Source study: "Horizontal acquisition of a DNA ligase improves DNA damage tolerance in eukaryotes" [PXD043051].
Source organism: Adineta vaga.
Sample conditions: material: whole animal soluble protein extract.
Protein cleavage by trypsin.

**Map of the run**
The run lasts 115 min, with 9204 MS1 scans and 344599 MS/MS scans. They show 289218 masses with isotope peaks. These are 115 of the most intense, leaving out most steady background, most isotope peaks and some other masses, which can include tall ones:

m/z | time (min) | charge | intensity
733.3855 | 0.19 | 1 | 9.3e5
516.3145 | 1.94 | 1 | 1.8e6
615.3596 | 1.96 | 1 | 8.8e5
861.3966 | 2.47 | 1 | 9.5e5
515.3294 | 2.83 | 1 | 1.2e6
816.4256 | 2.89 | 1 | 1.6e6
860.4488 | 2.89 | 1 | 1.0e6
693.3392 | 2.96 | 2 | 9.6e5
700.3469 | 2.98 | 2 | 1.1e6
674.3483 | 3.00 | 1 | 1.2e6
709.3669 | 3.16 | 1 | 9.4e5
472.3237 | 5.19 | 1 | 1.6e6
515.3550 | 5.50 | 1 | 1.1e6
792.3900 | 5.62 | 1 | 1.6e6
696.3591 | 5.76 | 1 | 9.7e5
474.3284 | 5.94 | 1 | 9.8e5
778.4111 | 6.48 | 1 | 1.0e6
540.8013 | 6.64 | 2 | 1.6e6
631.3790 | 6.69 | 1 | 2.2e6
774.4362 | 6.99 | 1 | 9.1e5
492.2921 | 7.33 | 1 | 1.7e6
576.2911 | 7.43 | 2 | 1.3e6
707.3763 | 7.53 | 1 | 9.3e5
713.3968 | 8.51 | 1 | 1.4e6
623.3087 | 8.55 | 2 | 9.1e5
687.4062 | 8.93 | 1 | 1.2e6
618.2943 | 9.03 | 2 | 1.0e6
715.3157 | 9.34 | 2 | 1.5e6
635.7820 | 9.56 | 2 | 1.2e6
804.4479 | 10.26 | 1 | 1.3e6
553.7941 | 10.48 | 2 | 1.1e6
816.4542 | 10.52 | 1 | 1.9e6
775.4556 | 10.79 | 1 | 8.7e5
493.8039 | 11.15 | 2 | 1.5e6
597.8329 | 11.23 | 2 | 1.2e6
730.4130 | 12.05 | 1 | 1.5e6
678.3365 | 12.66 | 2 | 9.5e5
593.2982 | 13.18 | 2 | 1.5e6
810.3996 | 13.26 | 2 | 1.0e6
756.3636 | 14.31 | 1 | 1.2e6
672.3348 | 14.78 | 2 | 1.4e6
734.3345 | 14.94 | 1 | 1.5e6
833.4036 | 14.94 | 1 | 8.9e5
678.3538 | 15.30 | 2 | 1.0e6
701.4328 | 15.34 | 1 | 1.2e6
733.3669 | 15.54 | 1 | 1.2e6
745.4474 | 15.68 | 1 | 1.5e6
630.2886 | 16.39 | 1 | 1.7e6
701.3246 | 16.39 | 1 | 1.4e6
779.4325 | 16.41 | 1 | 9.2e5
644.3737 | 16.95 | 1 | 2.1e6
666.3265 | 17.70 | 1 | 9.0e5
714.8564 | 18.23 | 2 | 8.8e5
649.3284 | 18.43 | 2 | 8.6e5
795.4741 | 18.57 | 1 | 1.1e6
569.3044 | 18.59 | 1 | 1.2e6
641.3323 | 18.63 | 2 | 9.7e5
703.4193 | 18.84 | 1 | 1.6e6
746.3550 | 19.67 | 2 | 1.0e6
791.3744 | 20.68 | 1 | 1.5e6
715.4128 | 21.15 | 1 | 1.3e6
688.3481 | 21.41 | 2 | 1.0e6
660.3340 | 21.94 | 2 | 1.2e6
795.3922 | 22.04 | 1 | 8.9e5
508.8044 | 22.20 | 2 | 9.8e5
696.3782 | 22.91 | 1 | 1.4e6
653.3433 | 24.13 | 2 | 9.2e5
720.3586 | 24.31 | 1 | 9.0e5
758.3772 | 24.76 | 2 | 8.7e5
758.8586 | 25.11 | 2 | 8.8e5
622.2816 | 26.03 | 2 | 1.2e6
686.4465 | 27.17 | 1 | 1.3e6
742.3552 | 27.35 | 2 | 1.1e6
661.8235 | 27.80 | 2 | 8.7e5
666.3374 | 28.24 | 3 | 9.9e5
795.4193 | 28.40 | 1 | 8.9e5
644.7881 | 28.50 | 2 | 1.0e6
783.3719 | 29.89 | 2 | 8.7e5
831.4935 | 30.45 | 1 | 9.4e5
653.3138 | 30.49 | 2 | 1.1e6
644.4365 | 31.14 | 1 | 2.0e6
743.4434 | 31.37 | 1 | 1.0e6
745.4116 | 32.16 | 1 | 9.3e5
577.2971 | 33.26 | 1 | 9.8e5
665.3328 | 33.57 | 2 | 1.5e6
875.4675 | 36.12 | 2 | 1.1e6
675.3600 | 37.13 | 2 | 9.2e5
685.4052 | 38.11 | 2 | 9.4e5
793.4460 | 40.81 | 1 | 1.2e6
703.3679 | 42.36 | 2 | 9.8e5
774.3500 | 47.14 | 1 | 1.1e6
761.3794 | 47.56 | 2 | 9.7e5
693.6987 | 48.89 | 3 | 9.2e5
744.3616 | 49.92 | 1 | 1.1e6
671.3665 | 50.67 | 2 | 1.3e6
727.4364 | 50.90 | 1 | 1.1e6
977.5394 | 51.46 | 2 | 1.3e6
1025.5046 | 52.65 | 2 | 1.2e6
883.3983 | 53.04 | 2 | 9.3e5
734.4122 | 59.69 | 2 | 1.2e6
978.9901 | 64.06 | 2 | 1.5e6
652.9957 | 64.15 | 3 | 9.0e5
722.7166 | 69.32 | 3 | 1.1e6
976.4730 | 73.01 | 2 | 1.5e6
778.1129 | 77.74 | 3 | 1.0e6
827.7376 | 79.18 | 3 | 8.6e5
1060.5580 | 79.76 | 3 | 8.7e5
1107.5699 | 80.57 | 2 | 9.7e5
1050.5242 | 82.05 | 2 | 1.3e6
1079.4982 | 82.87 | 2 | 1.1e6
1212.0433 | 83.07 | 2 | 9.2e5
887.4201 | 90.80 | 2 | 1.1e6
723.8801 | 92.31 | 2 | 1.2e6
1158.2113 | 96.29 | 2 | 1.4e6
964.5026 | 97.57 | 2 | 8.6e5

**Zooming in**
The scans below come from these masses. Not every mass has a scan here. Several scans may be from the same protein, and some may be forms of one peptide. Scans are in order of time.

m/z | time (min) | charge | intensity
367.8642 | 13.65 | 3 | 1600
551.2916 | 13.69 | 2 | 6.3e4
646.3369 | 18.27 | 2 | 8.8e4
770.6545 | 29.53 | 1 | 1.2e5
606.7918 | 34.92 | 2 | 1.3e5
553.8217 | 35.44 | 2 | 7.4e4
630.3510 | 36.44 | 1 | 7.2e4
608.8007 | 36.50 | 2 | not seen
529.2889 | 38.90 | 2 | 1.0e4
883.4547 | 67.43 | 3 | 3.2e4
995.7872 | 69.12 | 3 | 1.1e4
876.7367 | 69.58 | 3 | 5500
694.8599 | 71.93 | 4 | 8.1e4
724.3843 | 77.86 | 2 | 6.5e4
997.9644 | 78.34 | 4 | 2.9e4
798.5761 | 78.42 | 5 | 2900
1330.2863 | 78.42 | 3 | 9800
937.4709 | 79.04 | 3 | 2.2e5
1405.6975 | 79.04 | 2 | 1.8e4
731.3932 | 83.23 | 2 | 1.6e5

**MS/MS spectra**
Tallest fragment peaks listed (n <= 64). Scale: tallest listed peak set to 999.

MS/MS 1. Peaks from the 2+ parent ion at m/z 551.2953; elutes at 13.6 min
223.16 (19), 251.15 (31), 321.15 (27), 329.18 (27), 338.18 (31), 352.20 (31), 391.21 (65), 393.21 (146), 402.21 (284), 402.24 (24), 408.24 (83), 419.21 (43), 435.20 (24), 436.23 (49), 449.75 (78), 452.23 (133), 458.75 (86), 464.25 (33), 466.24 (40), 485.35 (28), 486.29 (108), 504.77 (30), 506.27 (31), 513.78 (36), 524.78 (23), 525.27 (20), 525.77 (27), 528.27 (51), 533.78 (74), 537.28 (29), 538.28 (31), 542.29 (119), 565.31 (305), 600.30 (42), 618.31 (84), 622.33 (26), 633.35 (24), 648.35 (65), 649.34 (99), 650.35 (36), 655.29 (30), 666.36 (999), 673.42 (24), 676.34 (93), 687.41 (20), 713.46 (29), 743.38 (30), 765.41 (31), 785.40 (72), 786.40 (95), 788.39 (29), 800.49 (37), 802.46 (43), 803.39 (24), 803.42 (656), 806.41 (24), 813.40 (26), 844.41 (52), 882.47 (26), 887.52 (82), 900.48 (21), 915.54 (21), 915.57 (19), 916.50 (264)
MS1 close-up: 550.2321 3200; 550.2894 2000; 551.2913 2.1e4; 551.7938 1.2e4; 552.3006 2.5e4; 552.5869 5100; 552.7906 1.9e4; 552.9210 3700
Annotation: 666.36 = y5, 803.42 = y6, 565.31 = y4, 402.21 = y6(2+), 916.50 = y7, 393.21 = y6-H2O(2+), 452.23 = y3, 542.29 = precursor-H2O(2+), 649.34 = y5-NH3, 786.40 = y6-NH3, 458.75 = y7(2+), 408.24 = a4, 449.75 = y7-H2O(2+), 785.40 = y6-H2O, 648.35 = y5-H2O, 436.23 = b4, 419.21 = b4-NH3, 466.24 = internal-HTLN, 513.78 = y8-H2O(2+), 251.15 = internal-LH, 338.18 = y2, 352.20 = internal-LHT, 537.28 = b5, 329.18 = internal-TLN, 321.15 = y2-NH3, 435.20 = y3-NH3
Putative peptide: GQLHTLNYR
P(correct): 99%
Could also be: none
Source protein: Inorganic pyrophosphatase (BJG266_LOCUS25971, A0A814JKN1, Adineta steineri)

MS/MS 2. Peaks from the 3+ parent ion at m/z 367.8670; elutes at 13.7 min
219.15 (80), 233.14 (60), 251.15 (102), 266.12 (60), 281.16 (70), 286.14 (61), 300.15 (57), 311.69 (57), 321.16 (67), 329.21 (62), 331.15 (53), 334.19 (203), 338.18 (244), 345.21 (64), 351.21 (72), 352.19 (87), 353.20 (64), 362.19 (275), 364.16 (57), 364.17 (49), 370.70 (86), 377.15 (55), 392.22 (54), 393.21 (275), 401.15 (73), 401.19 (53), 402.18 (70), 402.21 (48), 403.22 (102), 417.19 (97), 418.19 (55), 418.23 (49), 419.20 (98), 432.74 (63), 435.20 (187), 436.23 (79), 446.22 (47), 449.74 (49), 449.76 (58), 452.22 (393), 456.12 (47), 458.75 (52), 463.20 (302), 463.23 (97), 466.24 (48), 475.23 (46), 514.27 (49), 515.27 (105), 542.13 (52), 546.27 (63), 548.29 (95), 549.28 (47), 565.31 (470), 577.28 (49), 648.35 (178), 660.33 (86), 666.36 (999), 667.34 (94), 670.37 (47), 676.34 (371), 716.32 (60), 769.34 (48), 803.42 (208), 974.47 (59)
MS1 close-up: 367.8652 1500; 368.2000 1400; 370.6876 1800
The same neutral mass as scan 1, in a different charge state and at about the same time. Recurring here: that scan's b4, y2, y3, y4, y5, y6, y6(2+) and y7(2+).
Annotation: 666.36 = y5, 565.31 = y4, 452.22 = y3, 393.21 = y6-H2O(2+), 362.19 = precursor-NH3(3+), 338.18 = y2, 803.42 = y6, 435.20 = y3-NH3, 648.35 = y5-H2O, 251.15 = internal-LH, 419.20 = b4-NH3, 548.29 = y4-NH3, 436.23 = b4, 281.16 = b3-H2O, 458.75 = y7(2+), 514.27 = y8-NH3(2+), 449.74 = y7-H2O(2+), 402.21 = y6(2+)
Putative peptide: GQLHTLNYR
P(correct): 99%
Could also be: none
Source protein: Inorganic pyrophosphatase (BJG266_LOCUS25971, A0A814JKN1, Adineta steineri)

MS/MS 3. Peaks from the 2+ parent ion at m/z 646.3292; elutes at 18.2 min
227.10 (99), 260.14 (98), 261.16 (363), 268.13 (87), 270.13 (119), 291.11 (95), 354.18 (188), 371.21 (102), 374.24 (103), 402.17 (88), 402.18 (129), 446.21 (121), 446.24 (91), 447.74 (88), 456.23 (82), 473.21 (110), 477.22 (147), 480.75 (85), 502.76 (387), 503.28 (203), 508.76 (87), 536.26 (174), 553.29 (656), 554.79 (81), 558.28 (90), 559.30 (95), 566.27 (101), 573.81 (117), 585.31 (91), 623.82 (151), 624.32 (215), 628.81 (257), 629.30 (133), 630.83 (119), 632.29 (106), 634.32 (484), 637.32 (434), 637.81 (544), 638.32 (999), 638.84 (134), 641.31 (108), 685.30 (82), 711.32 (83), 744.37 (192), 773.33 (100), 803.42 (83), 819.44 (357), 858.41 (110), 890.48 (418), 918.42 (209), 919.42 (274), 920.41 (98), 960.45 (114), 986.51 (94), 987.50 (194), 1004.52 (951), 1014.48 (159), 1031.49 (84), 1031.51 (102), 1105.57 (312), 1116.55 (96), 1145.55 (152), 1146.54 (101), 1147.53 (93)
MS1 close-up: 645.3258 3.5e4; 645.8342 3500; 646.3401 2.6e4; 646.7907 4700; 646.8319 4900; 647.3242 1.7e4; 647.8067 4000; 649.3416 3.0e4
Annotation: 1004.52 = y8, 553.29 = y9(2+), 637.81 = precursor-NH3(2+), 634.32 = y5, 637.32 = precursor-H2O(2+), 890.48 = y7, 502.76 = y8(2+), 261.16 = y2, 819.44 = y6, 1105.57 = y9, 918.42 = b7, 503.28 = y4, 987.50 = y8-NH3, 1014.48 = b8-NH3, 1145.55 = b9, 402.18 = b3, 446.21 = internal-K(cam)ME, 270.13 = b2-H2O, 473.21 = b4, 641.31 = b5-NH3, 374.24 = y3, 371.21 = internal-NAK(cam), 260.14 = a2, 986.51 = y8-H2O
Putative peptide: WTNAK(cam)MEINK
P(correct): 75%
Could also be: none
Source protein: Inorganic pyrophosphatase (BJG266_LOCUS25971, A0A814JKN1, Adineta steineri), if the peptide is right

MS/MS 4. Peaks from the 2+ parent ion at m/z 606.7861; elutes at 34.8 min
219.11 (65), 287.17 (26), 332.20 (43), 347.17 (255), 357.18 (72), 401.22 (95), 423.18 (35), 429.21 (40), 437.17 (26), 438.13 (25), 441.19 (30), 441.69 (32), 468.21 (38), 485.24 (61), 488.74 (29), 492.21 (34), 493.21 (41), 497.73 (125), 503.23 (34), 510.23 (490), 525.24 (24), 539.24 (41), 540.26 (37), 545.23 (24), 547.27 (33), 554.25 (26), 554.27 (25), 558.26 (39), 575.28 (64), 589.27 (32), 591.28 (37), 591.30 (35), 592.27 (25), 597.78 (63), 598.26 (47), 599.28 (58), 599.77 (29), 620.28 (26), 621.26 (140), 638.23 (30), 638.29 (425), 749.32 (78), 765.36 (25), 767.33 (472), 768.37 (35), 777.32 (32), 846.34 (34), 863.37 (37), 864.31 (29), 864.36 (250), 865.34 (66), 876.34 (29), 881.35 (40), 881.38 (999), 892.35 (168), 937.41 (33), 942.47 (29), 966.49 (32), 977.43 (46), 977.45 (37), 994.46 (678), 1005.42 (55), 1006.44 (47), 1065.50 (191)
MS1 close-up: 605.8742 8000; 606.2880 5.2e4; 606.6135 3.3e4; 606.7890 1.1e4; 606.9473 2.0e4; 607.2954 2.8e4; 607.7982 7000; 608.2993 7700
Annotation: 881.38 = y7, 994.46 = y8, 510.23 = y4, 767.33 = y6, 638.29 = y5, 347.17 = y3, 864.36 = y7-NH3, 1065.50 = y9, 621.26 = y5-NH3, 497.73 = y8(2+), 749.32 = y6-H2O, 357.18 = internal-LNE, 219.11 = b2, 575.28 = b5, 597.78 = precursor-H2O(2+), 485.24 = internal-LNEQ, 977.43 = y8-NH3, 332.20 = b3, 493.21 = y4-NH3, 429.21 = b4-NH3, 558.26 = b5-NH3, 863.37 = y7-H2O, 441.69 = y7(2+)+i, 441.19 = y7(2+), 620.28 = y5-H2O
Putative peptide: FALNEQYGDR
P(correct): 99%
Could also be: none
Source protein: a variant or close relative of Inorganic pyrophosphatase (BJG266_LOCUS25971, A0A814JKN1, Adineta steineri)

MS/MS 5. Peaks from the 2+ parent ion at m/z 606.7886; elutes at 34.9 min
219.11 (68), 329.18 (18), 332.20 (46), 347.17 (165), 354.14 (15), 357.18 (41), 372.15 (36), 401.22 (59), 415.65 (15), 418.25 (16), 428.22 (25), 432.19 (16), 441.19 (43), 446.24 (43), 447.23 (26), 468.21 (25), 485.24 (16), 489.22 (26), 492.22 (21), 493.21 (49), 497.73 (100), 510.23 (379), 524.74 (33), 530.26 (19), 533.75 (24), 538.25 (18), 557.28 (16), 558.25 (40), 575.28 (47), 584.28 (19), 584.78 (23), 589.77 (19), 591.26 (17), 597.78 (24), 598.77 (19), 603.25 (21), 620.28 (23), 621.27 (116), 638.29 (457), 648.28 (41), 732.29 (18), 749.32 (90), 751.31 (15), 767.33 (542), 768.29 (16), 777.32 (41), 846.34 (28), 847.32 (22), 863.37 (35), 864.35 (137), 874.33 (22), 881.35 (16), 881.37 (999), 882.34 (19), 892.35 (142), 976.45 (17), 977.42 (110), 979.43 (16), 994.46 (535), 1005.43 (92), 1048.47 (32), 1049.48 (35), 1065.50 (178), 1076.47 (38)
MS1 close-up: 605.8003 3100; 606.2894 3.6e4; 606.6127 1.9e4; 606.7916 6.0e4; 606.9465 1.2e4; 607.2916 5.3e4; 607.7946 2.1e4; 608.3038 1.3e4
Same precursor as scan 4 and at about the same time. Recurring here: scan 4's y4, y5, y6, y7, y7(2+), y8, y8(2+) and y9.
Annotation: 881.37 = y7, 767.33 = y6, 994.46 = y8, 638.29 = y5, 510.23 = y4, 1065.50 = y9, 347.17 = y3, 864.35 = y7-NH3, 621.27 = y5-NH3, 977.42 = y8-NH3, 497.73 = y8(2+), 749.32 = y6-H2O, 219.11 = b2, 493.21 = y4-NH3, 575.28 = b5, 332.20 = b3, 446.24 = b4, 441.19 = y7(2+), 357.18 = internal-LNE, 558.25 = b5-NH3, 372.15 = internal-NEQ, 863.37 = y7-H2O, 1049.48 = y9-NH3+i, 524.74 = y9-NH3(2+), 1048.47 = y9-NH3, 489.22 = y8-NH3(2+), 428.22 = internal-ALNE, 597.78 = precursor-H2O(2+), 620.28 = y5-H2O, 492.22 = y4-H2O, 976.45 = y8-H2O, 432.19 = y7-H2O(2+), 557.28 = b5-H2O, 485.24 = internal-LNEQ, 354.14 = internal-NEQ-H2O
Putative peptide: FALNEQYGDR
P(correct): 99%
Could also be: none
Source protein: a variant or close relative of Inorganic pyrophosphatase (BJG266_LOCUS25971, A0A814JKN1, Adineta steineri)

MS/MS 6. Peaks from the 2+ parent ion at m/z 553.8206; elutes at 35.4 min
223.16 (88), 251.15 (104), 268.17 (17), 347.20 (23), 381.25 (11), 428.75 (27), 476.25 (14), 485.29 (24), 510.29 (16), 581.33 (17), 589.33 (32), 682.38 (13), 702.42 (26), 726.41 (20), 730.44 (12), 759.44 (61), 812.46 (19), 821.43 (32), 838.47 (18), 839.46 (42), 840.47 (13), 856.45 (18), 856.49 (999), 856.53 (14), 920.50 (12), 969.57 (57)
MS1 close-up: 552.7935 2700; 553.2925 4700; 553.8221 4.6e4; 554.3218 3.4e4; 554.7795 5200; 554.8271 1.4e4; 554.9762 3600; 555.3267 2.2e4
Annotation: 856.49 = y8, 251.15 = b2, 223.16 = a2, 759.44 = y7, 969.57 = y9, 839.46 = y8-NH3, 589.33 = y5, 428.75 = y8(2+), 702.42 = y6, 485.29 = y9(2+), 347.20 = y3, 838.47 = y8-H2O, 581.33 = internal-PGLLEA, 268.17 = internal-LPG, 510.29 = internal-PGLLE, 476.25 = y4, 381.25 = internal-LPGL
Putative peptide: HLPGLLEATR
P(correct): 99%
Could also be: none
Source protein: a variant or close relative of Inorganic pyrophosphatase (BJG266_LOCUS25971, A0A814JKN1, Adineta steineri)

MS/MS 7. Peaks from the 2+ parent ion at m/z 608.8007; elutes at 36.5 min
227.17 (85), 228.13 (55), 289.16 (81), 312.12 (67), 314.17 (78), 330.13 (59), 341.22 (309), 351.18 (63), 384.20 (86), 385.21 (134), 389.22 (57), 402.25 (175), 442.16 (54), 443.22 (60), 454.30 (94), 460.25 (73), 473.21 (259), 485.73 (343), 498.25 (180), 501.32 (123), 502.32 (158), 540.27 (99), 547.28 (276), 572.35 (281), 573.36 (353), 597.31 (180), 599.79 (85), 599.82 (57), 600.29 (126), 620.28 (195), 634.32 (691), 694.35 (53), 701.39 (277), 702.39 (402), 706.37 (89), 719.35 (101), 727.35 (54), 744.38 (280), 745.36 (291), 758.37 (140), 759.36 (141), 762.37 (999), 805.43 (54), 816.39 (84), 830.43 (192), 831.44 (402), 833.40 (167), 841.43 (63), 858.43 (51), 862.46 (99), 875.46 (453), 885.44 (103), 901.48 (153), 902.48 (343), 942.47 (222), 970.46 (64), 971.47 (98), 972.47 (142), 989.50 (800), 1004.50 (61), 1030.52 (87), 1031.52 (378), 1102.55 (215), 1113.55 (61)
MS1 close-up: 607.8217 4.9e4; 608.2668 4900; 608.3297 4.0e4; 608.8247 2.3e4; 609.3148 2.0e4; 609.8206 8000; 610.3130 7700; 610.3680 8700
Annotation: 485.73 = y8(2+), 744.38 = b6, 473.21 = y4, 620.28 = y5, 597.31 = b5, 498.25 = b4, 833.40 = y7, 600.29 = precursor-NH3(2+), 719.35 = y6, 384.20 = b3, 599.79 = precursor-H2O(2+), 970.46 = y8, 841.43 = b7, 1004.50 = b8, 727.35 = b6-NH3
Putative peptide: FVHNVFPYHG
P(correct): 99%
Could also be: none
Source protein: Inorganic pyrophosphatase (BJG266_LOCUS25971, A0A814JKN1, Adineta steineri)

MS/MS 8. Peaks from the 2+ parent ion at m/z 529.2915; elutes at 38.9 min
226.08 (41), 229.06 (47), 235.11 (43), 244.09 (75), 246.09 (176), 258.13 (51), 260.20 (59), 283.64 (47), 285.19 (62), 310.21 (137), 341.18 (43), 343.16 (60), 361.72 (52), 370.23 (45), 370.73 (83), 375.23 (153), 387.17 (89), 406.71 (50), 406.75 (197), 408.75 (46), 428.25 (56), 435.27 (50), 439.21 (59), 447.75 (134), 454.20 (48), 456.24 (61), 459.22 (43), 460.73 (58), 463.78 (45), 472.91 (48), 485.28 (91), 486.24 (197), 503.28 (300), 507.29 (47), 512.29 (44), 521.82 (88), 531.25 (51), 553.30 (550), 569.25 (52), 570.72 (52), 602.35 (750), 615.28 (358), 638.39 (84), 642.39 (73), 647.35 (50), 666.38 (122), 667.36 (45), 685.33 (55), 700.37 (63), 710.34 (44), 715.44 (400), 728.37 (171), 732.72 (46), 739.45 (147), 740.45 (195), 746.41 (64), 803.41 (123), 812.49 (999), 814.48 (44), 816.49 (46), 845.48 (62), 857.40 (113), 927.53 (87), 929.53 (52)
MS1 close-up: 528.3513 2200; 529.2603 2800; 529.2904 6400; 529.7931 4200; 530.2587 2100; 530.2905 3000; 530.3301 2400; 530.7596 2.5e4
Annotation: 812.49 = y7, 602.35 = y5, 553.30 = internal-PLVQD, 715.44 = y6, 503.28 = y4, 406.75 = y7(2+), 246.09 = b2, 375.23 = y3, 310.21 = internal-PLV, 666.38 = internal-PLVQDI, 485.28 = y4-H2O, 244.09 = internal-QD, 343.16 = internal-VQD, 260.20 = y2, 229.06 = b2-NH3
Putative peptide: MNPLVQDIK
P(correct): 99%
Could also be: none
Source protein: a variant or close relative of Inorganic pyrophosphatase (BJG266_LOCUS25971, A0A814JKN1, Adineta steineri)

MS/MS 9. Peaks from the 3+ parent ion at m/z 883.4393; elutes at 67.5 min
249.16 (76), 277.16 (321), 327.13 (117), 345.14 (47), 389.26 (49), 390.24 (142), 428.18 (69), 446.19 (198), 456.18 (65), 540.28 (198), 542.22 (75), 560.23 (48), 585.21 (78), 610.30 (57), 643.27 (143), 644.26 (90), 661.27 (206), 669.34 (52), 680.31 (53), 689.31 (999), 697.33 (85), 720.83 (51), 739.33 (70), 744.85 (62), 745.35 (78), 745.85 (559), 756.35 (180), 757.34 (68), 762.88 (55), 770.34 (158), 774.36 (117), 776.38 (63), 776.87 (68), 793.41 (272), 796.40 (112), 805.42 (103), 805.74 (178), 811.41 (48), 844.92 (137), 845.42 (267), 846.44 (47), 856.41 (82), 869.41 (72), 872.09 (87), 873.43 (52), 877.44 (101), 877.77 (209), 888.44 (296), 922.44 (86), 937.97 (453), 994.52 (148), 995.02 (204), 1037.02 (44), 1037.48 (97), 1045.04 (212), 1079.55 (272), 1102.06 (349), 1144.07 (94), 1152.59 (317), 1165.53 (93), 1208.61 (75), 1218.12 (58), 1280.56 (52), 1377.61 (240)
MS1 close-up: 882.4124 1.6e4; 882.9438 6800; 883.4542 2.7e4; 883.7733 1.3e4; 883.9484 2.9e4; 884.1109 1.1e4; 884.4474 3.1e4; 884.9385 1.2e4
Annotation: 937.97 = y16(2+), 1102.06 = y19(2+), 1152.59 = y20(2+), 888.44 = y15(2+), 1079.55 = y9, 845.42 = y14(2+)+i, 1045.04 = y18(2+), 877.77 = precursor-NH3(3+), 661.27 = b6, 995.02 = y17(2+)+i, 446.19 = b4, 540.28 = y9(2+), 756.35 = b7-H2O, 770.34 = y6, 994.52 = y17(2+), 643.27 = b6-H2O, 844.92 = y14(2+), 327.13 = b3-H2O, 774.36 = b7, 796.40 = y13(2+), 877.44 = precursor-H2O(3+), 1144.07 = y20-NH3(2+), 644.26 = b6-NH3, 856.41 = b8-NH3, 542.22 = b5-H2O, 869.41 = y7, 428.18 = b4-H2O, 757.34 = b7-NH3, 776.87 = b14-NH3(2+), 776.38 = b14-H2O(2+), 873.43 = b8, 560.23 = b5, 811.41 = y21(3+), 345.14 = b3
Putative peptide: DTQTNTIVSPFHDIPLVN(deam)EDYTK
P(correct): 85%
Could also be: none
Source protein: a variant or close relative of Inorganic pyrophosphatase (BJG266_LOCUS25971, A0A814JKN1, Adineta steineri)

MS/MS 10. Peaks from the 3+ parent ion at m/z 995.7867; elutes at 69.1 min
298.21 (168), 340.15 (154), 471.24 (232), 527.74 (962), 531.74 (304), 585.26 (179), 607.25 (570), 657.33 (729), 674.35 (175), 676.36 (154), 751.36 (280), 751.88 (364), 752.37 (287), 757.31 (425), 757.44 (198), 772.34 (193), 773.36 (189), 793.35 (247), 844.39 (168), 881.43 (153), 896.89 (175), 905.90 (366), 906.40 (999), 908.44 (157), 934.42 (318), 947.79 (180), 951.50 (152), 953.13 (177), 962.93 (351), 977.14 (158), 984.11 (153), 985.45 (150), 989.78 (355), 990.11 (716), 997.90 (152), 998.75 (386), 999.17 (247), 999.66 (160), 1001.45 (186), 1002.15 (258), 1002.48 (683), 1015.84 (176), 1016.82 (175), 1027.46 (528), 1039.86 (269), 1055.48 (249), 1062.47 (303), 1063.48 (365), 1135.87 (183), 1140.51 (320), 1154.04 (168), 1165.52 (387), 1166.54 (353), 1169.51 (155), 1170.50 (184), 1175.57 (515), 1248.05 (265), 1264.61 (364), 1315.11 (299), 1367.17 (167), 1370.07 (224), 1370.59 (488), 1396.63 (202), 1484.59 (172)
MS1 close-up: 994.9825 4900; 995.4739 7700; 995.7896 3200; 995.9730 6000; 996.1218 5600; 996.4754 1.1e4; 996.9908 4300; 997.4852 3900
Annotation: 527.74 = y9(2+), 990.11 = precursor-NH3(3+), 607.25 = y5, 1175.57 = b10, 757.31 = internal-PQTWED, 905.90 = y15(2+), 1063.48 = b18-NH3(2+), 989.78 = precursor-H2O(3+), 1140.51 = b19(2+), 934.42 = b7, 531.74 = b9(2+), 1062.47 = b9, 751.36 = b13(2+), 793.35 = y13(2+), 471.24 = b4, 585.26 = y10(2+), 896.89 = y15-H2O(2+), 1169.51 = y10, 340.15 = b3-H2O
Putative peptide: HGYLWNYGALPQTWEDPNHVDEDTK
P(correct): 90%
Could also be: none
Source protein: Inorganic pyrophosphatase (BJG266_LOCUS25971, A0A814JKN1, Adineta steineri)

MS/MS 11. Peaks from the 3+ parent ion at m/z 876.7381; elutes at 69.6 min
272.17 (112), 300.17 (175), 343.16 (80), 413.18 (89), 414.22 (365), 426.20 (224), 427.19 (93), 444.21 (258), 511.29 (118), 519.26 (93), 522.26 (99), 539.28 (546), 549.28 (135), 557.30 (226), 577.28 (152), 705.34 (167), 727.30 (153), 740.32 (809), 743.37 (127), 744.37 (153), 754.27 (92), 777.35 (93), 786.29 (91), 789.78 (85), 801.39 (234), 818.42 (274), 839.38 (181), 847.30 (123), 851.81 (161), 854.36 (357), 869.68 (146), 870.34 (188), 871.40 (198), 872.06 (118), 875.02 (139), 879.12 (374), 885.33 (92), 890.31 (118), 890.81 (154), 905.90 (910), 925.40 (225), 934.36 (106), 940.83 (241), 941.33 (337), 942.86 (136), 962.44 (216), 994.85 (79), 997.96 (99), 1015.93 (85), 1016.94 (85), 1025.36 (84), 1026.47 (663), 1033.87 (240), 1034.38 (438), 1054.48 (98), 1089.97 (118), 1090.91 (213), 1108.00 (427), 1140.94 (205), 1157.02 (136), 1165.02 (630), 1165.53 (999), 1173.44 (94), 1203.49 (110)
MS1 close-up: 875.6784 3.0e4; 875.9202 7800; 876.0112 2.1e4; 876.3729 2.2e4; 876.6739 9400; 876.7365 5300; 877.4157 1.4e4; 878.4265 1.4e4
Compared with scan 10, this peptide measures about 357.15 Da lighter. Recurring here: scan 10's y15(2+). Shifted by that mass: that scan's b7 to 577.28 (b4 here), b9 to 705.34 (b6 here), b10 to 818.42 (b7 here).
Annotation: 1165.53 = y20(2+)+i, 905.90 = y15(2+), 1026.47 = y18(2+), 1165.02 = y20(2+), 1108.00 = y19(2+), 414.22 = b3, 818.42 = b7, 801.39 = b7-NH3, 962.44 = y16(2+), 300.17 = b2, 705.34 = b6, 577.28 = b4, 549.28 = a4, 272.17 = a2, 997.96 = y17(2+), 1054.48 = y9
Putative peptide: LWNYGALPQTWEDPNHVDEDTK
P(correct): 90%
Could also be: none
Source protein: Inorganic pyrophosphatase (BJG266_LOCUS25971, A0A814JKN1, Adineta steineri)

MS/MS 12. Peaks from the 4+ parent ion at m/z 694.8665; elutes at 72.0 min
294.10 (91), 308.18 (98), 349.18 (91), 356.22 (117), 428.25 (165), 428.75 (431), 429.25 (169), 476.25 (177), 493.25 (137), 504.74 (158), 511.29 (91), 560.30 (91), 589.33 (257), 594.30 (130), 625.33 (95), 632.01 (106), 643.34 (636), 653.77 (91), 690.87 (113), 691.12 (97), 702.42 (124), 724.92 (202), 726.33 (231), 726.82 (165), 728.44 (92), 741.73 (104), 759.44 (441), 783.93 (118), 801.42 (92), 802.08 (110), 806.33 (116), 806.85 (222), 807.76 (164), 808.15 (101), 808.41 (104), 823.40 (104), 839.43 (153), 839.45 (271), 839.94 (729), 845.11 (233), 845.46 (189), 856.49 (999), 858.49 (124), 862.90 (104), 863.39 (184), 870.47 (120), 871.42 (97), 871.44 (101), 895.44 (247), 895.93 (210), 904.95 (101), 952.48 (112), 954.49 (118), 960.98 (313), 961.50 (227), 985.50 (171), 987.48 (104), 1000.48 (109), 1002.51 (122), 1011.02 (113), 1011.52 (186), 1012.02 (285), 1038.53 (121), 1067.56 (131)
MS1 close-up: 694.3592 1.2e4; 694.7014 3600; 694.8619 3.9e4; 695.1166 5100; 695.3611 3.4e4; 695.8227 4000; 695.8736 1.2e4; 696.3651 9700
Annotation: 856.49 = y8, 759.44 = y7, 428.75 = y8(2+), 960.98 = b17(2+), 1012.02 = y18(2+)+2i, 839.45 = y8-NH3, 589.33 = y5, 895.44 = b16-H2O(2+), 845.11 = y23(3+), 895.93 = b16-NH3(2+), 1011.52 = y18(2+)+i, 476.25 = y4, 428.25 = b4, 1067.56 = y19(2+), 702.42 = y6, 356.22 = internal-LLE, 1011.02 = y18(2+), 952.48 = b17-NH3(2+)
Putative peptide: DKLASKINDINDVDT(fo)HLPGLLEATR
P(correct): 30%
Could also be: DKLAS(fo)KINDINDVDTHLPGLLEATR, 5%
Source protein: a variant or close relative of Inorganic pyrophosphatase (BJG266_LOCUS25971, A0A814JKN1, Adineta steineri), if the peptide is right

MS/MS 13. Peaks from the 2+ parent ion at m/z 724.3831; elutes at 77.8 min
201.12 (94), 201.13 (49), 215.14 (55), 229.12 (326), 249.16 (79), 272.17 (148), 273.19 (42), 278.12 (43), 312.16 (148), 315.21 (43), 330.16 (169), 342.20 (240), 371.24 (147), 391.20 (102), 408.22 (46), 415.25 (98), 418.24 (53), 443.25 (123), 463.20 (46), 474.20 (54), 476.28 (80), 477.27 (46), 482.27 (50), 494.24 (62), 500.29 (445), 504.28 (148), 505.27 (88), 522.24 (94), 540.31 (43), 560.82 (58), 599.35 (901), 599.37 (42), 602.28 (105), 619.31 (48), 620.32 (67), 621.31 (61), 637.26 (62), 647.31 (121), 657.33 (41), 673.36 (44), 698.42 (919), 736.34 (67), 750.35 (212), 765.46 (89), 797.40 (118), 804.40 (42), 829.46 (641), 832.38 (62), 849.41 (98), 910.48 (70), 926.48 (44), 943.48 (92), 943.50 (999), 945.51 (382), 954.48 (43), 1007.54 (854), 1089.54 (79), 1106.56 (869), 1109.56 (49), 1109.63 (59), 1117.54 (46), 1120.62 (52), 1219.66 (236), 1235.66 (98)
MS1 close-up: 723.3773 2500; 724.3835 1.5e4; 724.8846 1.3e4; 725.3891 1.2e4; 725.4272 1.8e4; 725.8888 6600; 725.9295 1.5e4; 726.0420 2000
Annotation: 943.50 = y8, 698.42 = y6, 599.35 = y5, 1106.56 = y9, 829.46 = y7, 500.29 = y4, 229.12 = b2, 342.20 = b3, 1219.66 = y10, 750.35 = b6, 272.17 = y2, 371.24 = y3, 602.28 = b5-NH3, 391.20 = internal-IYN, 849.41 = b7, 201.12 = a2, 522.24 = internal-IYNM, 505.27 = b4, 1089.54 = y9-NH3, 832.38 = b7-NH3, 482.27 = y4-H2O, 619.31 = b5, 477.27 = a4, 926.48 = y8-NH3, 278.12 = internal-YN
Putative peptide: DIIYNMVVEVPR
P(correct): 99%
Could also be: none
Source protein: Inorganic pyrophosphatase (BJG266_LOCUS25971, A0A814JKN1, Adineta steineri)

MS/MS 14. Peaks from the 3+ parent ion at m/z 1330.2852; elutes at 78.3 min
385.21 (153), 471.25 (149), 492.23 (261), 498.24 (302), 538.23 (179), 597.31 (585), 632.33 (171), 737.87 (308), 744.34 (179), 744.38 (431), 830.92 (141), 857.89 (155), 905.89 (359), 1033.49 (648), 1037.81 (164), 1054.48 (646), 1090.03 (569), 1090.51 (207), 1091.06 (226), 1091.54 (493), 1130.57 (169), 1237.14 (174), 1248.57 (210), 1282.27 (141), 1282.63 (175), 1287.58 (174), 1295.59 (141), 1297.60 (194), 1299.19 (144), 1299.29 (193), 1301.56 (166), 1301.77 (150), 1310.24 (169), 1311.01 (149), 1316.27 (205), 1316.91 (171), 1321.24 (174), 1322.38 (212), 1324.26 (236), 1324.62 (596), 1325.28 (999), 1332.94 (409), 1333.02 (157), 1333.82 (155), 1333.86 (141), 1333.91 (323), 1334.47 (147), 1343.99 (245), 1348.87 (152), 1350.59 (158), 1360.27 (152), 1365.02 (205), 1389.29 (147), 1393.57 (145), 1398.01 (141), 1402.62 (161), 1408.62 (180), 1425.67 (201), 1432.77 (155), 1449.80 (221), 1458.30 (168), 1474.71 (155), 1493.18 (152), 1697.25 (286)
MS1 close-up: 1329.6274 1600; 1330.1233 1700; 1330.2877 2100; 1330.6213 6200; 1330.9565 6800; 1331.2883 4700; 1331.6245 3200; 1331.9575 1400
Relative to scan 10, this peptide measures about 1003.50 Da heavier. The peaks in common include that scan's y15(2+). Moved by the same mass, divided by the ion's charge: that scan's b4 to 1474.71 (b12 here), b9(2+) to 1033.49 (b17(2+) here).
Annotation: 1033.49 = b17(2+), 1054.48 = y9, 1324.62 = precursor-NH3(3+), 597.31 = b5, 1090.03 = b18(2+), 744.38 = b6, 905.89 = y15(2+), 737.87 = b12(2+), 498.24 = b4, 492.23 = y4, 1324.26 = precursor-H2O(3+), 1474.71 = b12, 1493.18 = y25(2+), 830.92 = b13(2+)
Putative peptide: FVHNVFPYHGYLWNYGALPQTWEDPNHVDEDTK
P(correct): 90%
Could also be: none
Source protein: Inorganic pyrophosphatase (BJG266_LOCUS25971, A0A814JKN1, Adineta steineri)

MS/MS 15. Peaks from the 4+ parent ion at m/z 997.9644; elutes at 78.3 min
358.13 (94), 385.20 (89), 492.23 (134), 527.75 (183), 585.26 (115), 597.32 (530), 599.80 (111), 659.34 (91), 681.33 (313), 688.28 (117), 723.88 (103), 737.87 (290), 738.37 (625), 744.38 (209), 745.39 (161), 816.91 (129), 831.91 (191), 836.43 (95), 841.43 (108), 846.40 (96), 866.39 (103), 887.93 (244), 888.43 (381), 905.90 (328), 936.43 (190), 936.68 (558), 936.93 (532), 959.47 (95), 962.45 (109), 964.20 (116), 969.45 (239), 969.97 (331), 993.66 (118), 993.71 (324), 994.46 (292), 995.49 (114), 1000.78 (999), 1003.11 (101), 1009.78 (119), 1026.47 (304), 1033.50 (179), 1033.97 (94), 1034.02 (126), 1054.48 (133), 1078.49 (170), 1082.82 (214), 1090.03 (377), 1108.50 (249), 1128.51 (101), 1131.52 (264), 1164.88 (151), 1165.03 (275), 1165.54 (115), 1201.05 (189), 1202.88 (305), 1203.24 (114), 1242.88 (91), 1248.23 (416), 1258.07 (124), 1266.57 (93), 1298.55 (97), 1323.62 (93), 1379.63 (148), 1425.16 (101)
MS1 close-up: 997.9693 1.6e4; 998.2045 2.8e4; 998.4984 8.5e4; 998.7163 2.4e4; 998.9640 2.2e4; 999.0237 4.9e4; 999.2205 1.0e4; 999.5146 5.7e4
The same neutral mass as scan 14, in a different charge state and at about the same time. The peaks in common include that scan's b5, b6, b12(2+), b17(2+), b18(2+), y4, y9 and y15(2+).
Annotation: 936.68 = y31(4+)+i, 936.93 = y31(4+)+2i, 597.32 = b5, 1248.23 = y31(3+), 888.43 = b14(2+)+i, 1090.03 = b18(2+), 905.90 = y15(2+), 993.71 = precursor-NH3(4+), 681.33 = b11(2+), 1026.47 = y18(2+), 737.87 = b12(2+), 1165.03 = y20(2+), 1131.52 = y28(3+), 887.93 = b14(2+), 969.45 = b15(2+), 744.38 = b6, 936.43 = y31(4+), 527.75 = y9(2+), 1033.50 = b17(2+), 492.23 = y4, 1054.48 = y9, 1258.07 = y21(2+), 585.26 = y10(2+), 599.80 = b10(2+), 962.45 = y16(2+), 841.43 = b7, 1298.55 = y11
Putative peptide: FVHNVFPYHGYLWNYGALPQTWEDPNHVDEDTK
P(correct): 99%
Could also be: none
Source protein: Inorganic pyrophosphatase (BJG266_LOCUS25971, A0A814JKN1, Adineta steineri)

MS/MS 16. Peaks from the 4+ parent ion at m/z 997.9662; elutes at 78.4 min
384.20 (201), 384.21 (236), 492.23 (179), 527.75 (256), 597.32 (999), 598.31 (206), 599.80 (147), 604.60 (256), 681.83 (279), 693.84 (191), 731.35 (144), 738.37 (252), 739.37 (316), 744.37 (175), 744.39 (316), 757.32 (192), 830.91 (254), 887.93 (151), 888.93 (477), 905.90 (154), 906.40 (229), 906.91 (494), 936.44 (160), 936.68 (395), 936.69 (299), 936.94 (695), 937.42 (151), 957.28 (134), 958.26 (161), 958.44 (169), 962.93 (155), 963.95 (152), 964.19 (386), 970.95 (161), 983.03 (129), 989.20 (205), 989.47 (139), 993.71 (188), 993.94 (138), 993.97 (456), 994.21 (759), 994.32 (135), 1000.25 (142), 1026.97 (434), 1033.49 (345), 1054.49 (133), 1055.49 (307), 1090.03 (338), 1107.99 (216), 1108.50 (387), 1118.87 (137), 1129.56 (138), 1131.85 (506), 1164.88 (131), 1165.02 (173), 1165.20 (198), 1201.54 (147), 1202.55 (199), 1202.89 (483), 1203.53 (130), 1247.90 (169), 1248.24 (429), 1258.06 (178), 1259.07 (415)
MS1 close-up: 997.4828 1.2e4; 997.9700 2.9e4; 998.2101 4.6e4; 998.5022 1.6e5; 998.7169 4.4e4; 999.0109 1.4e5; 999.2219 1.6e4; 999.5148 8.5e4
The same neutral mass as scan 14, at another charge and at about the same time. Shared peaks include scan 14's b5, b6, b13(2+), b17(2+), b18(2+), y4, y9 and y15(2+).
Annotation: 597.32 = b5, 994.21 = precursor-NH3(4+)+2i, 936.94 = y31(4+)+2i, 906.91 = y15(2+)+2i, 993.97 = precursor-NH3(4+)+i, 1248.24 = y31(3+), 1108.50 = y19(2+)+i, 1033.49 = b17(2+), 1090.03 = b18(2+), 744.39 = b6, 936.69 = y31(4+)+i, 527.75 = y9(2+), 830.91 = b13(2+), 906.40 = y15(2+)+i, 1107.99 = y19(2+), 1202.55 = y30(3+), 993.71 = precursor-NH3(4+), 492.23 = y4, 1258.06 = y21(2+), 1165.02 = y20(2+), 1247.90 = b31(3+), 936.44 = y31(4+), 905.90 = y15(2+), 887.93 = b14(2+), 599.80 = b10(2+), 731.35 = internal-PYHGYL, 989.47 = b16-NH3(2+), 1129.56 = b19-H2O(2+), 1054.49 = y9
Putative peptide: FVHNVFPYHGYLWNYGALPQTWEDPNHVDEDTK
P(correct): 90%
Could also be: none
Source protein: Inorganic pyrophosphatase (BJG266_LOCUS25971, A0A814JKN1, Adineta steineri)

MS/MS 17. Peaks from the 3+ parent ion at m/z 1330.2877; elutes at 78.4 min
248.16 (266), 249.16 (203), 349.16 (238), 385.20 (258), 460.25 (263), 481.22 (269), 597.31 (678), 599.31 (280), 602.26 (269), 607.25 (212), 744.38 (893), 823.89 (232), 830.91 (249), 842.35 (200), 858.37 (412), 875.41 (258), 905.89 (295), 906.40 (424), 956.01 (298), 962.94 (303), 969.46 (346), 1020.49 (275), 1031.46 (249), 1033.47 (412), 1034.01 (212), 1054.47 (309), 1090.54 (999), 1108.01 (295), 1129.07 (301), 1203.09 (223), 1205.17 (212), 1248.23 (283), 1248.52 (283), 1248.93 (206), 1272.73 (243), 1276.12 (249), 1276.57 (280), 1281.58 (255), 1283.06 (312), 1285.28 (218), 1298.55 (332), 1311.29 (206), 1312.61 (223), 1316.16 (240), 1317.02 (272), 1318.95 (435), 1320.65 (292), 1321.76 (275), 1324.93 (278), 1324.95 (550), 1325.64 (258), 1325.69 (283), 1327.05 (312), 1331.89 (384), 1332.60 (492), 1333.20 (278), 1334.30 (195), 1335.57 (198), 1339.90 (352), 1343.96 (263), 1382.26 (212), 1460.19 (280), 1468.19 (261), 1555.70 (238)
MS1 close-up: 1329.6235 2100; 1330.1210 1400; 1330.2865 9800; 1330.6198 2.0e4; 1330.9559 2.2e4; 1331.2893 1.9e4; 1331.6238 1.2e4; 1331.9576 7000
Same neutral mass as scan 16, at another charge and at about the same time. Shared peaks include scan 16's b5, b6, b13(2+), b17(2+), y9, y15(2+), y19(2+) and y31(3+).
Annotation: 744.38 = b6, 597.31 = b5, 906.40 = y15(2+)+i, 1033.47 = b17(2+), 969.46 = b15(2+), 1298.55 = y11, 1054.47 = y9, 905.89 = y15(2+), 1108.01 = y19(2+), 1248.23 = y31(3+), 481.22 = b4-NH3, 248.16 = y2, 1468.19 = b24(2+), 830.91 = b13(2+), 349.16 = internal-PNH, 607.25 = y5
Putative peptide: FVHNVFPYHGYLWNYGALPQTWEDPNHVDEDTK
P(correct): 90%
Could also be: none
Source protein: Inorganic pyrophosphatase (BJG266_LOCUS25971, A0A814JKN1, Adineta steineri)

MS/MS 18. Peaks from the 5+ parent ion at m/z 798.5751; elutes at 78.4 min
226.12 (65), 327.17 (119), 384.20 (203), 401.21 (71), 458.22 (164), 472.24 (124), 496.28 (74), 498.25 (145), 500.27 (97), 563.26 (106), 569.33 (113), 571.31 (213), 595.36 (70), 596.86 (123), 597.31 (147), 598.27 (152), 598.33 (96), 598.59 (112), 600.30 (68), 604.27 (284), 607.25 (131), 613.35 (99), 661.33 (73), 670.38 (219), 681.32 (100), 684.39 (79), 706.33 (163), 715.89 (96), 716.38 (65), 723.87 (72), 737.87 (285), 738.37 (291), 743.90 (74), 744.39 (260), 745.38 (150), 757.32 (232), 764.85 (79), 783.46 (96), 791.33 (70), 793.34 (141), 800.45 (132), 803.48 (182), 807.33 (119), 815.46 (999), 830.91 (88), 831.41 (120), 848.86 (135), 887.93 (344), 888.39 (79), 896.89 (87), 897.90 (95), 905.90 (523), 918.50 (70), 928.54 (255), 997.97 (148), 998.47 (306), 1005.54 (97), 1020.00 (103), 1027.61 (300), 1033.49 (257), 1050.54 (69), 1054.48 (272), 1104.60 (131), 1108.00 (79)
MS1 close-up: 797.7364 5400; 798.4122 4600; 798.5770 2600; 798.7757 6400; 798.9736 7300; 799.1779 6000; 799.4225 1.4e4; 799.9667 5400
Same neutral mass as scan 17, in a different charge state and at about the same time. Shared peaks include that scan's b5, b6, b13(2+), b17(2+), y5, y9, y15(2+) and y19(2+).
Annotation: 905.90 = y15(2+), 887.93 = b14(2+), 998.47 = b16(2+)+i, 738.37 = b12(2+)+i, 737.87 = b12(2+), 604.27 = y15(3+), 1054.48 = y9, 744.39 = b6, 1033.49 = b17(2+), 757.32 = internal-PQTWED, 384.20 = b3, 706.33 = y6, 997.97 = b16(2+), 597.31 = b5, 498.25 = b4, 793.34 = y13(2+), 848.86 = y14-NH3(2+), 607.25 = y5, 831.41 = b13(2+)+i, 327.17 = internal-PQT, 563.26 = internal-PNHVD, 681.32 = b11(2+), 830.91 = b13(2+), 896.89 = y15-H2O(2+), 1108.00 = y19(2+)
Putative peptide: FVHNVFPYHGYLWNYGALPQTWEDPNHVDEDTK
P(correct): 90%
Could also be: none
Source protein: Inorganic pyrophosphatase (BJG266_LOCUS25971, A0A814JKN1, Adineta steineri)
Likely co-fragmented peptide: VAATDLVIPTIDTIR [z=2] - 458.22 = b5, 571.31 = b6, 670.38 = b7, 783.46 = b8, 815.46 = y7, 928.54 = y8, 1027.61 = y9

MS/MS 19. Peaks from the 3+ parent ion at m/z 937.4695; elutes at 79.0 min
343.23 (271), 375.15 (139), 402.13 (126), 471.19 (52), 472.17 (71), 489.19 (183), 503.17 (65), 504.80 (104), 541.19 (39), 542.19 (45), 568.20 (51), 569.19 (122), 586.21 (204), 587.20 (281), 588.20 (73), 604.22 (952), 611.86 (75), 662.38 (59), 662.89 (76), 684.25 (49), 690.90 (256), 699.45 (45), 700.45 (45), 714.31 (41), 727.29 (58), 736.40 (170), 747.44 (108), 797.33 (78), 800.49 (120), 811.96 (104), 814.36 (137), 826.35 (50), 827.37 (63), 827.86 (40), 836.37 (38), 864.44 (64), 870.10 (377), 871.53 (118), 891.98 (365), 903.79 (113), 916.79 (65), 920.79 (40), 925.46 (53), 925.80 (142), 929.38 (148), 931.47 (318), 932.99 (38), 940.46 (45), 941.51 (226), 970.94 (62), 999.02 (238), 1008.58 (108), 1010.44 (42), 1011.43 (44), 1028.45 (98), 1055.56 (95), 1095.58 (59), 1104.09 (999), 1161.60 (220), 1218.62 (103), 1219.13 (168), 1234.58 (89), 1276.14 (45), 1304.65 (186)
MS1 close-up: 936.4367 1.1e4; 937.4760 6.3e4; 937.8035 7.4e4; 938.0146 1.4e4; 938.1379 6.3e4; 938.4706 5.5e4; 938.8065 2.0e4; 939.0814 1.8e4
Annotation: -
Putative peptide: no confident match

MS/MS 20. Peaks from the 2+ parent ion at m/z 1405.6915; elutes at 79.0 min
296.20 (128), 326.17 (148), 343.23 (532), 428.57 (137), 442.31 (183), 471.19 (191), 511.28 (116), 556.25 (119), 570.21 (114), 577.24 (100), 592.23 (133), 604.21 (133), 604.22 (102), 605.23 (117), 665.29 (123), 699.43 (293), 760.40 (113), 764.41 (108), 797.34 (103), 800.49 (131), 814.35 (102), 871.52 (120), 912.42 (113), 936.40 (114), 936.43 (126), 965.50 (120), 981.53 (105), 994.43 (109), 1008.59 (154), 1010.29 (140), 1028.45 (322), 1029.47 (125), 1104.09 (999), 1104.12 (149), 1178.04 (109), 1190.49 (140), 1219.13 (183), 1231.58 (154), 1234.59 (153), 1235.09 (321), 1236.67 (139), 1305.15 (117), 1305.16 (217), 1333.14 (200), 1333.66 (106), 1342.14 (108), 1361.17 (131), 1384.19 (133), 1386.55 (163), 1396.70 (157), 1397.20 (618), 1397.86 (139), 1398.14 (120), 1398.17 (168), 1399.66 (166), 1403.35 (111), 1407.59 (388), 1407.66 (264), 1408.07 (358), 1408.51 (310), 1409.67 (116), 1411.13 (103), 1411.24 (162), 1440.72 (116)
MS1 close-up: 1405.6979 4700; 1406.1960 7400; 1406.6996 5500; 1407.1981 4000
Annotation: 1104.09 = y21(2+), 1397.20 = precursor-NH3(2+), 343.23 = y3, 1028.45 = b10, 1235.09 = b24(2+)+i, 699.43 = y7, 471.19 = b5-H2O, 442.31 = y4, 1396.70 = precursor-H2O(2+), 1008.59 = y10, 1234.59 = b24(2+), 326.17 = internal-DPL, 800.49 = y8, 296.20 = internal-VPV, 871.52 = y9, 797.34 = b8-NH3, 604.22 = b6, 814.35 = b8
Putative peptide: TTGDNDPLDVC(cam)EIGTTLHATGSIVPVK
P(correct): 65%
Could also be: TTGDNDPIDVC(cam)EIGTTLHATGSVIPVK, 20%

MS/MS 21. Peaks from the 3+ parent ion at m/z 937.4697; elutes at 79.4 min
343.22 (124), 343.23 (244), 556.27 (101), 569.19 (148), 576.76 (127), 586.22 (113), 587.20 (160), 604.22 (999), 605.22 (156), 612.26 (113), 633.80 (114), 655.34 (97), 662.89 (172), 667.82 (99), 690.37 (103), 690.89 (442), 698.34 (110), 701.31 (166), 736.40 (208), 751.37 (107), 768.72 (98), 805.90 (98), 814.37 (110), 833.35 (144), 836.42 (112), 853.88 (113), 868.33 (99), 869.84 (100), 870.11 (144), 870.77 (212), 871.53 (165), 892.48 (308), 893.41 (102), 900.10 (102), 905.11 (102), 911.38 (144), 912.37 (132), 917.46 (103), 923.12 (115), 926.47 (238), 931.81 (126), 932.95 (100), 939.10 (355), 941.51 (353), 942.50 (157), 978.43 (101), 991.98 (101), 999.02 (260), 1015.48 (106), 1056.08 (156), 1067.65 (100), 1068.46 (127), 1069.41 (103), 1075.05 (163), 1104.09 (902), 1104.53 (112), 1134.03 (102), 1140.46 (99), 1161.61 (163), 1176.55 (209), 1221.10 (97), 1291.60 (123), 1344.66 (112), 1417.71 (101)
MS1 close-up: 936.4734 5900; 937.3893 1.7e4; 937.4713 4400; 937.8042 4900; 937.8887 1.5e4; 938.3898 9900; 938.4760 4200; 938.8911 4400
Annotation: 604.22 = b6, 1104.09 = y21(2+), 690.89 = y14(2+), 941.51 = y18(2+), 999.02 = y19(2+), 343.23 = y3, 1176.55 = b23-NH3(2+), 871.53 = y9, 1161.61 = y22(2+), 587.20 = b6-NH3, 870.11 = y25(3+), 911.38 = b9-H2O, 586.22 = b6-H2O, 814.37 = b8
Putative peptide: TTGDNDPLDVC(cam)EIGTTLHATGSIVPVK
P(correct): 45%
Could also be: TTGDNDPIDVC(cam)EIGTTLHATGSVIPVK, 45%

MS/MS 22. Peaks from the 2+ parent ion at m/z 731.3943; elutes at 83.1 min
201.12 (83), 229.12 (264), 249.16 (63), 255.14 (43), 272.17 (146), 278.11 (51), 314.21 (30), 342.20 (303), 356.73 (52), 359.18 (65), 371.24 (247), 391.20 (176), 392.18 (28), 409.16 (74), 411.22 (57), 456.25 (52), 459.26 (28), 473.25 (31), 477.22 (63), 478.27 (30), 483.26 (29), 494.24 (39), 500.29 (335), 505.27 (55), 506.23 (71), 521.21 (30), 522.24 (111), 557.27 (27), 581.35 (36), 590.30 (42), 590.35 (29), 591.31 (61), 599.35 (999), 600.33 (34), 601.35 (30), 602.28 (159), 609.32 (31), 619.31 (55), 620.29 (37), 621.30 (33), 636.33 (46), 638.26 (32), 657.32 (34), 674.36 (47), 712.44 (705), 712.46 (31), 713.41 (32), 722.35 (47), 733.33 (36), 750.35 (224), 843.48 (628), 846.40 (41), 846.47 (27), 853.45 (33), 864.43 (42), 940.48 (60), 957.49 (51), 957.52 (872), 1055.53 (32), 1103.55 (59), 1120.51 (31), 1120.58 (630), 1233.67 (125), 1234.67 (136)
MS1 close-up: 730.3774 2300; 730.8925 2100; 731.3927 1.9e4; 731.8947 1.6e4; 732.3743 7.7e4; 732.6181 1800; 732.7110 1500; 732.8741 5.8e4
Annotation: -
Putative peptide: no reliable match

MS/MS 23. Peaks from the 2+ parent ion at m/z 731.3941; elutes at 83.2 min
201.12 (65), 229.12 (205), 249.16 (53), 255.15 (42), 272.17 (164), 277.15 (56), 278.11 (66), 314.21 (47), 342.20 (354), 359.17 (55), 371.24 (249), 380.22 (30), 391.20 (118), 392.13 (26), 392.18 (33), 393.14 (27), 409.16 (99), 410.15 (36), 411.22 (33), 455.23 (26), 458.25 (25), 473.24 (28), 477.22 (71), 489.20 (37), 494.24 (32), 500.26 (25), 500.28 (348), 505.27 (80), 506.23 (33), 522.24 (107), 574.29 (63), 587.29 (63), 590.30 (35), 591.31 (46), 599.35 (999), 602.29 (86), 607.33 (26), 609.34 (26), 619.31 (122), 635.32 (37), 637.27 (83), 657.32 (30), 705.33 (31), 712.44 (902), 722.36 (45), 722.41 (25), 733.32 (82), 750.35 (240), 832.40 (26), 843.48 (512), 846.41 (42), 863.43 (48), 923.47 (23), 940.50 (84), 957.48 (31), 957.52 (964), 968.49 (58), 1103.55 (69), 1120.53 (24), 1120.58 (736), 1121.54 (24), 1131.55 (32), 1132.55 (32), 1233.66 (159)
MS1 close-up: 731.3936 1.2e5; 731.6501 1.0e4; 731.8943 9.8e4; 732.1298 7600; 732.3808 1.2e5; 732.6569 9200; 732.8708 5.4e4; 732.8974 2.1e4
Annotation: -
Putative peptide: unknown

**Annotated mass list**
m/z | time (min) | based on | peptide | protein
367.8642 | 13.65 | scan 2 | GQLHTLNYR | Inorganic pyrophosphatase (A0A814JKN1)
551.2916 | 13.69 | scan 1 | GQLHTLNYR | Inorganic pyrophosphatase (A0A814JKN1)
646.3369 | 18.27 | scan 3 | WTNAK(cam)MEINK (uncertain) | Inorganic pyrophosphatase (A0A814JKN1), if the peptide is right
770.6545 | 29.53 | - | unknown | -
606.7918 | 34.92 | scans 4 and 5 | FALNEQYGDR | a variant or close relative of Inorganic pyrophosphatase (A0A814JKN1)
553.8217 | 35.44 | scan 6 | HLPGLLEATR | a variant or close relative of Inorganic pyrophosphatase (A0A814JKN1)
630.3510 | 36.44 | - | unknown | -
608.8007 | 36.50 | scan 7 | FVHNVFPYHG | Inorganic pyrophosphatase (A0A814JKN1)
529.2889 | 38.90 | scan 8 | MNPLVQDIK | a variant or close relative of Inorganic pyrophosphatase (A0A814JKN1)
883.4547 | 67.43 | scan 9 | DTQTNTIVSPFHDIPLVN(deam)EDYTK | a variant or close relative of Inorganic pyrophosphatase (A0A814JKN1)
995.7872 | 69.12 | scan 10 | HGYLWNYGALPQTWEDPNHVDEDTK | Inorganic pyrophosphatase (A0A814JKN1)
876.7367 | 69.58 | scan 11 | LWNYGALPQTWEDPNHVDEDTK | Inorganic pyrophosphatase (A0A814JKN1)
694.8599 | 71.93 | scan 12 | DKLASKINDINDVDT(fo)HLPGLLEATR (only a guess) | a variant or close relative of Inorganic pyrophosphatase (A0A814JKN1), if the peptide is right
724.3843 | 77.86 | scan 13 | DIIYNMVVEVPR | Inorganic pyrophosphatase (A0A814JKN1)
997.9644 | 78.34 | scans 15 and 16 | FVHNVFPYHGYLWNYGALPQTWEDPNHVDEDTK | Inorganic pyrophosphatase (A0A814JKN1)
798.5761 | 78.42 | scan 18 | FVHNVFPYHGYLWNYGALPQTWEDPNHVDEDTK | Inorganic pyrophosphatase (A0A814JKN1)
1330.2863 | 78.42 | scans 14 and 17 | FVHNVFPYHGYLWNYGALPQTWEDPNHVDEDTK | Inorganic pyrophosphatase (A0A814JKN1)
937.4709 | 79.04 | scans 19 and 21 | TTGDNDPLDVC(cam)EIGTTLHATGSIVPVK (only a guess) | -
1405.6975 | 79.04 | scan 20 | TTGDNDPLDVC(cam)EIGTTLHATGSIVPVK (uncertain) | -
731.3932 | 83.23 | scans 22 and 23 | unknown | -

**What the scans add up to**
- Scans 1, 2, 4, 5, 6, 7, 8, 9, 10, 11, 13, 14, 15, 16, 17 and 18: 10 peptides of Inorganic pyrophosphatase (BJG266_LOCUS25971, A0A814JKN1, Adineta steineri) or of its close relatives. Scans 3 and 12 may belong here too.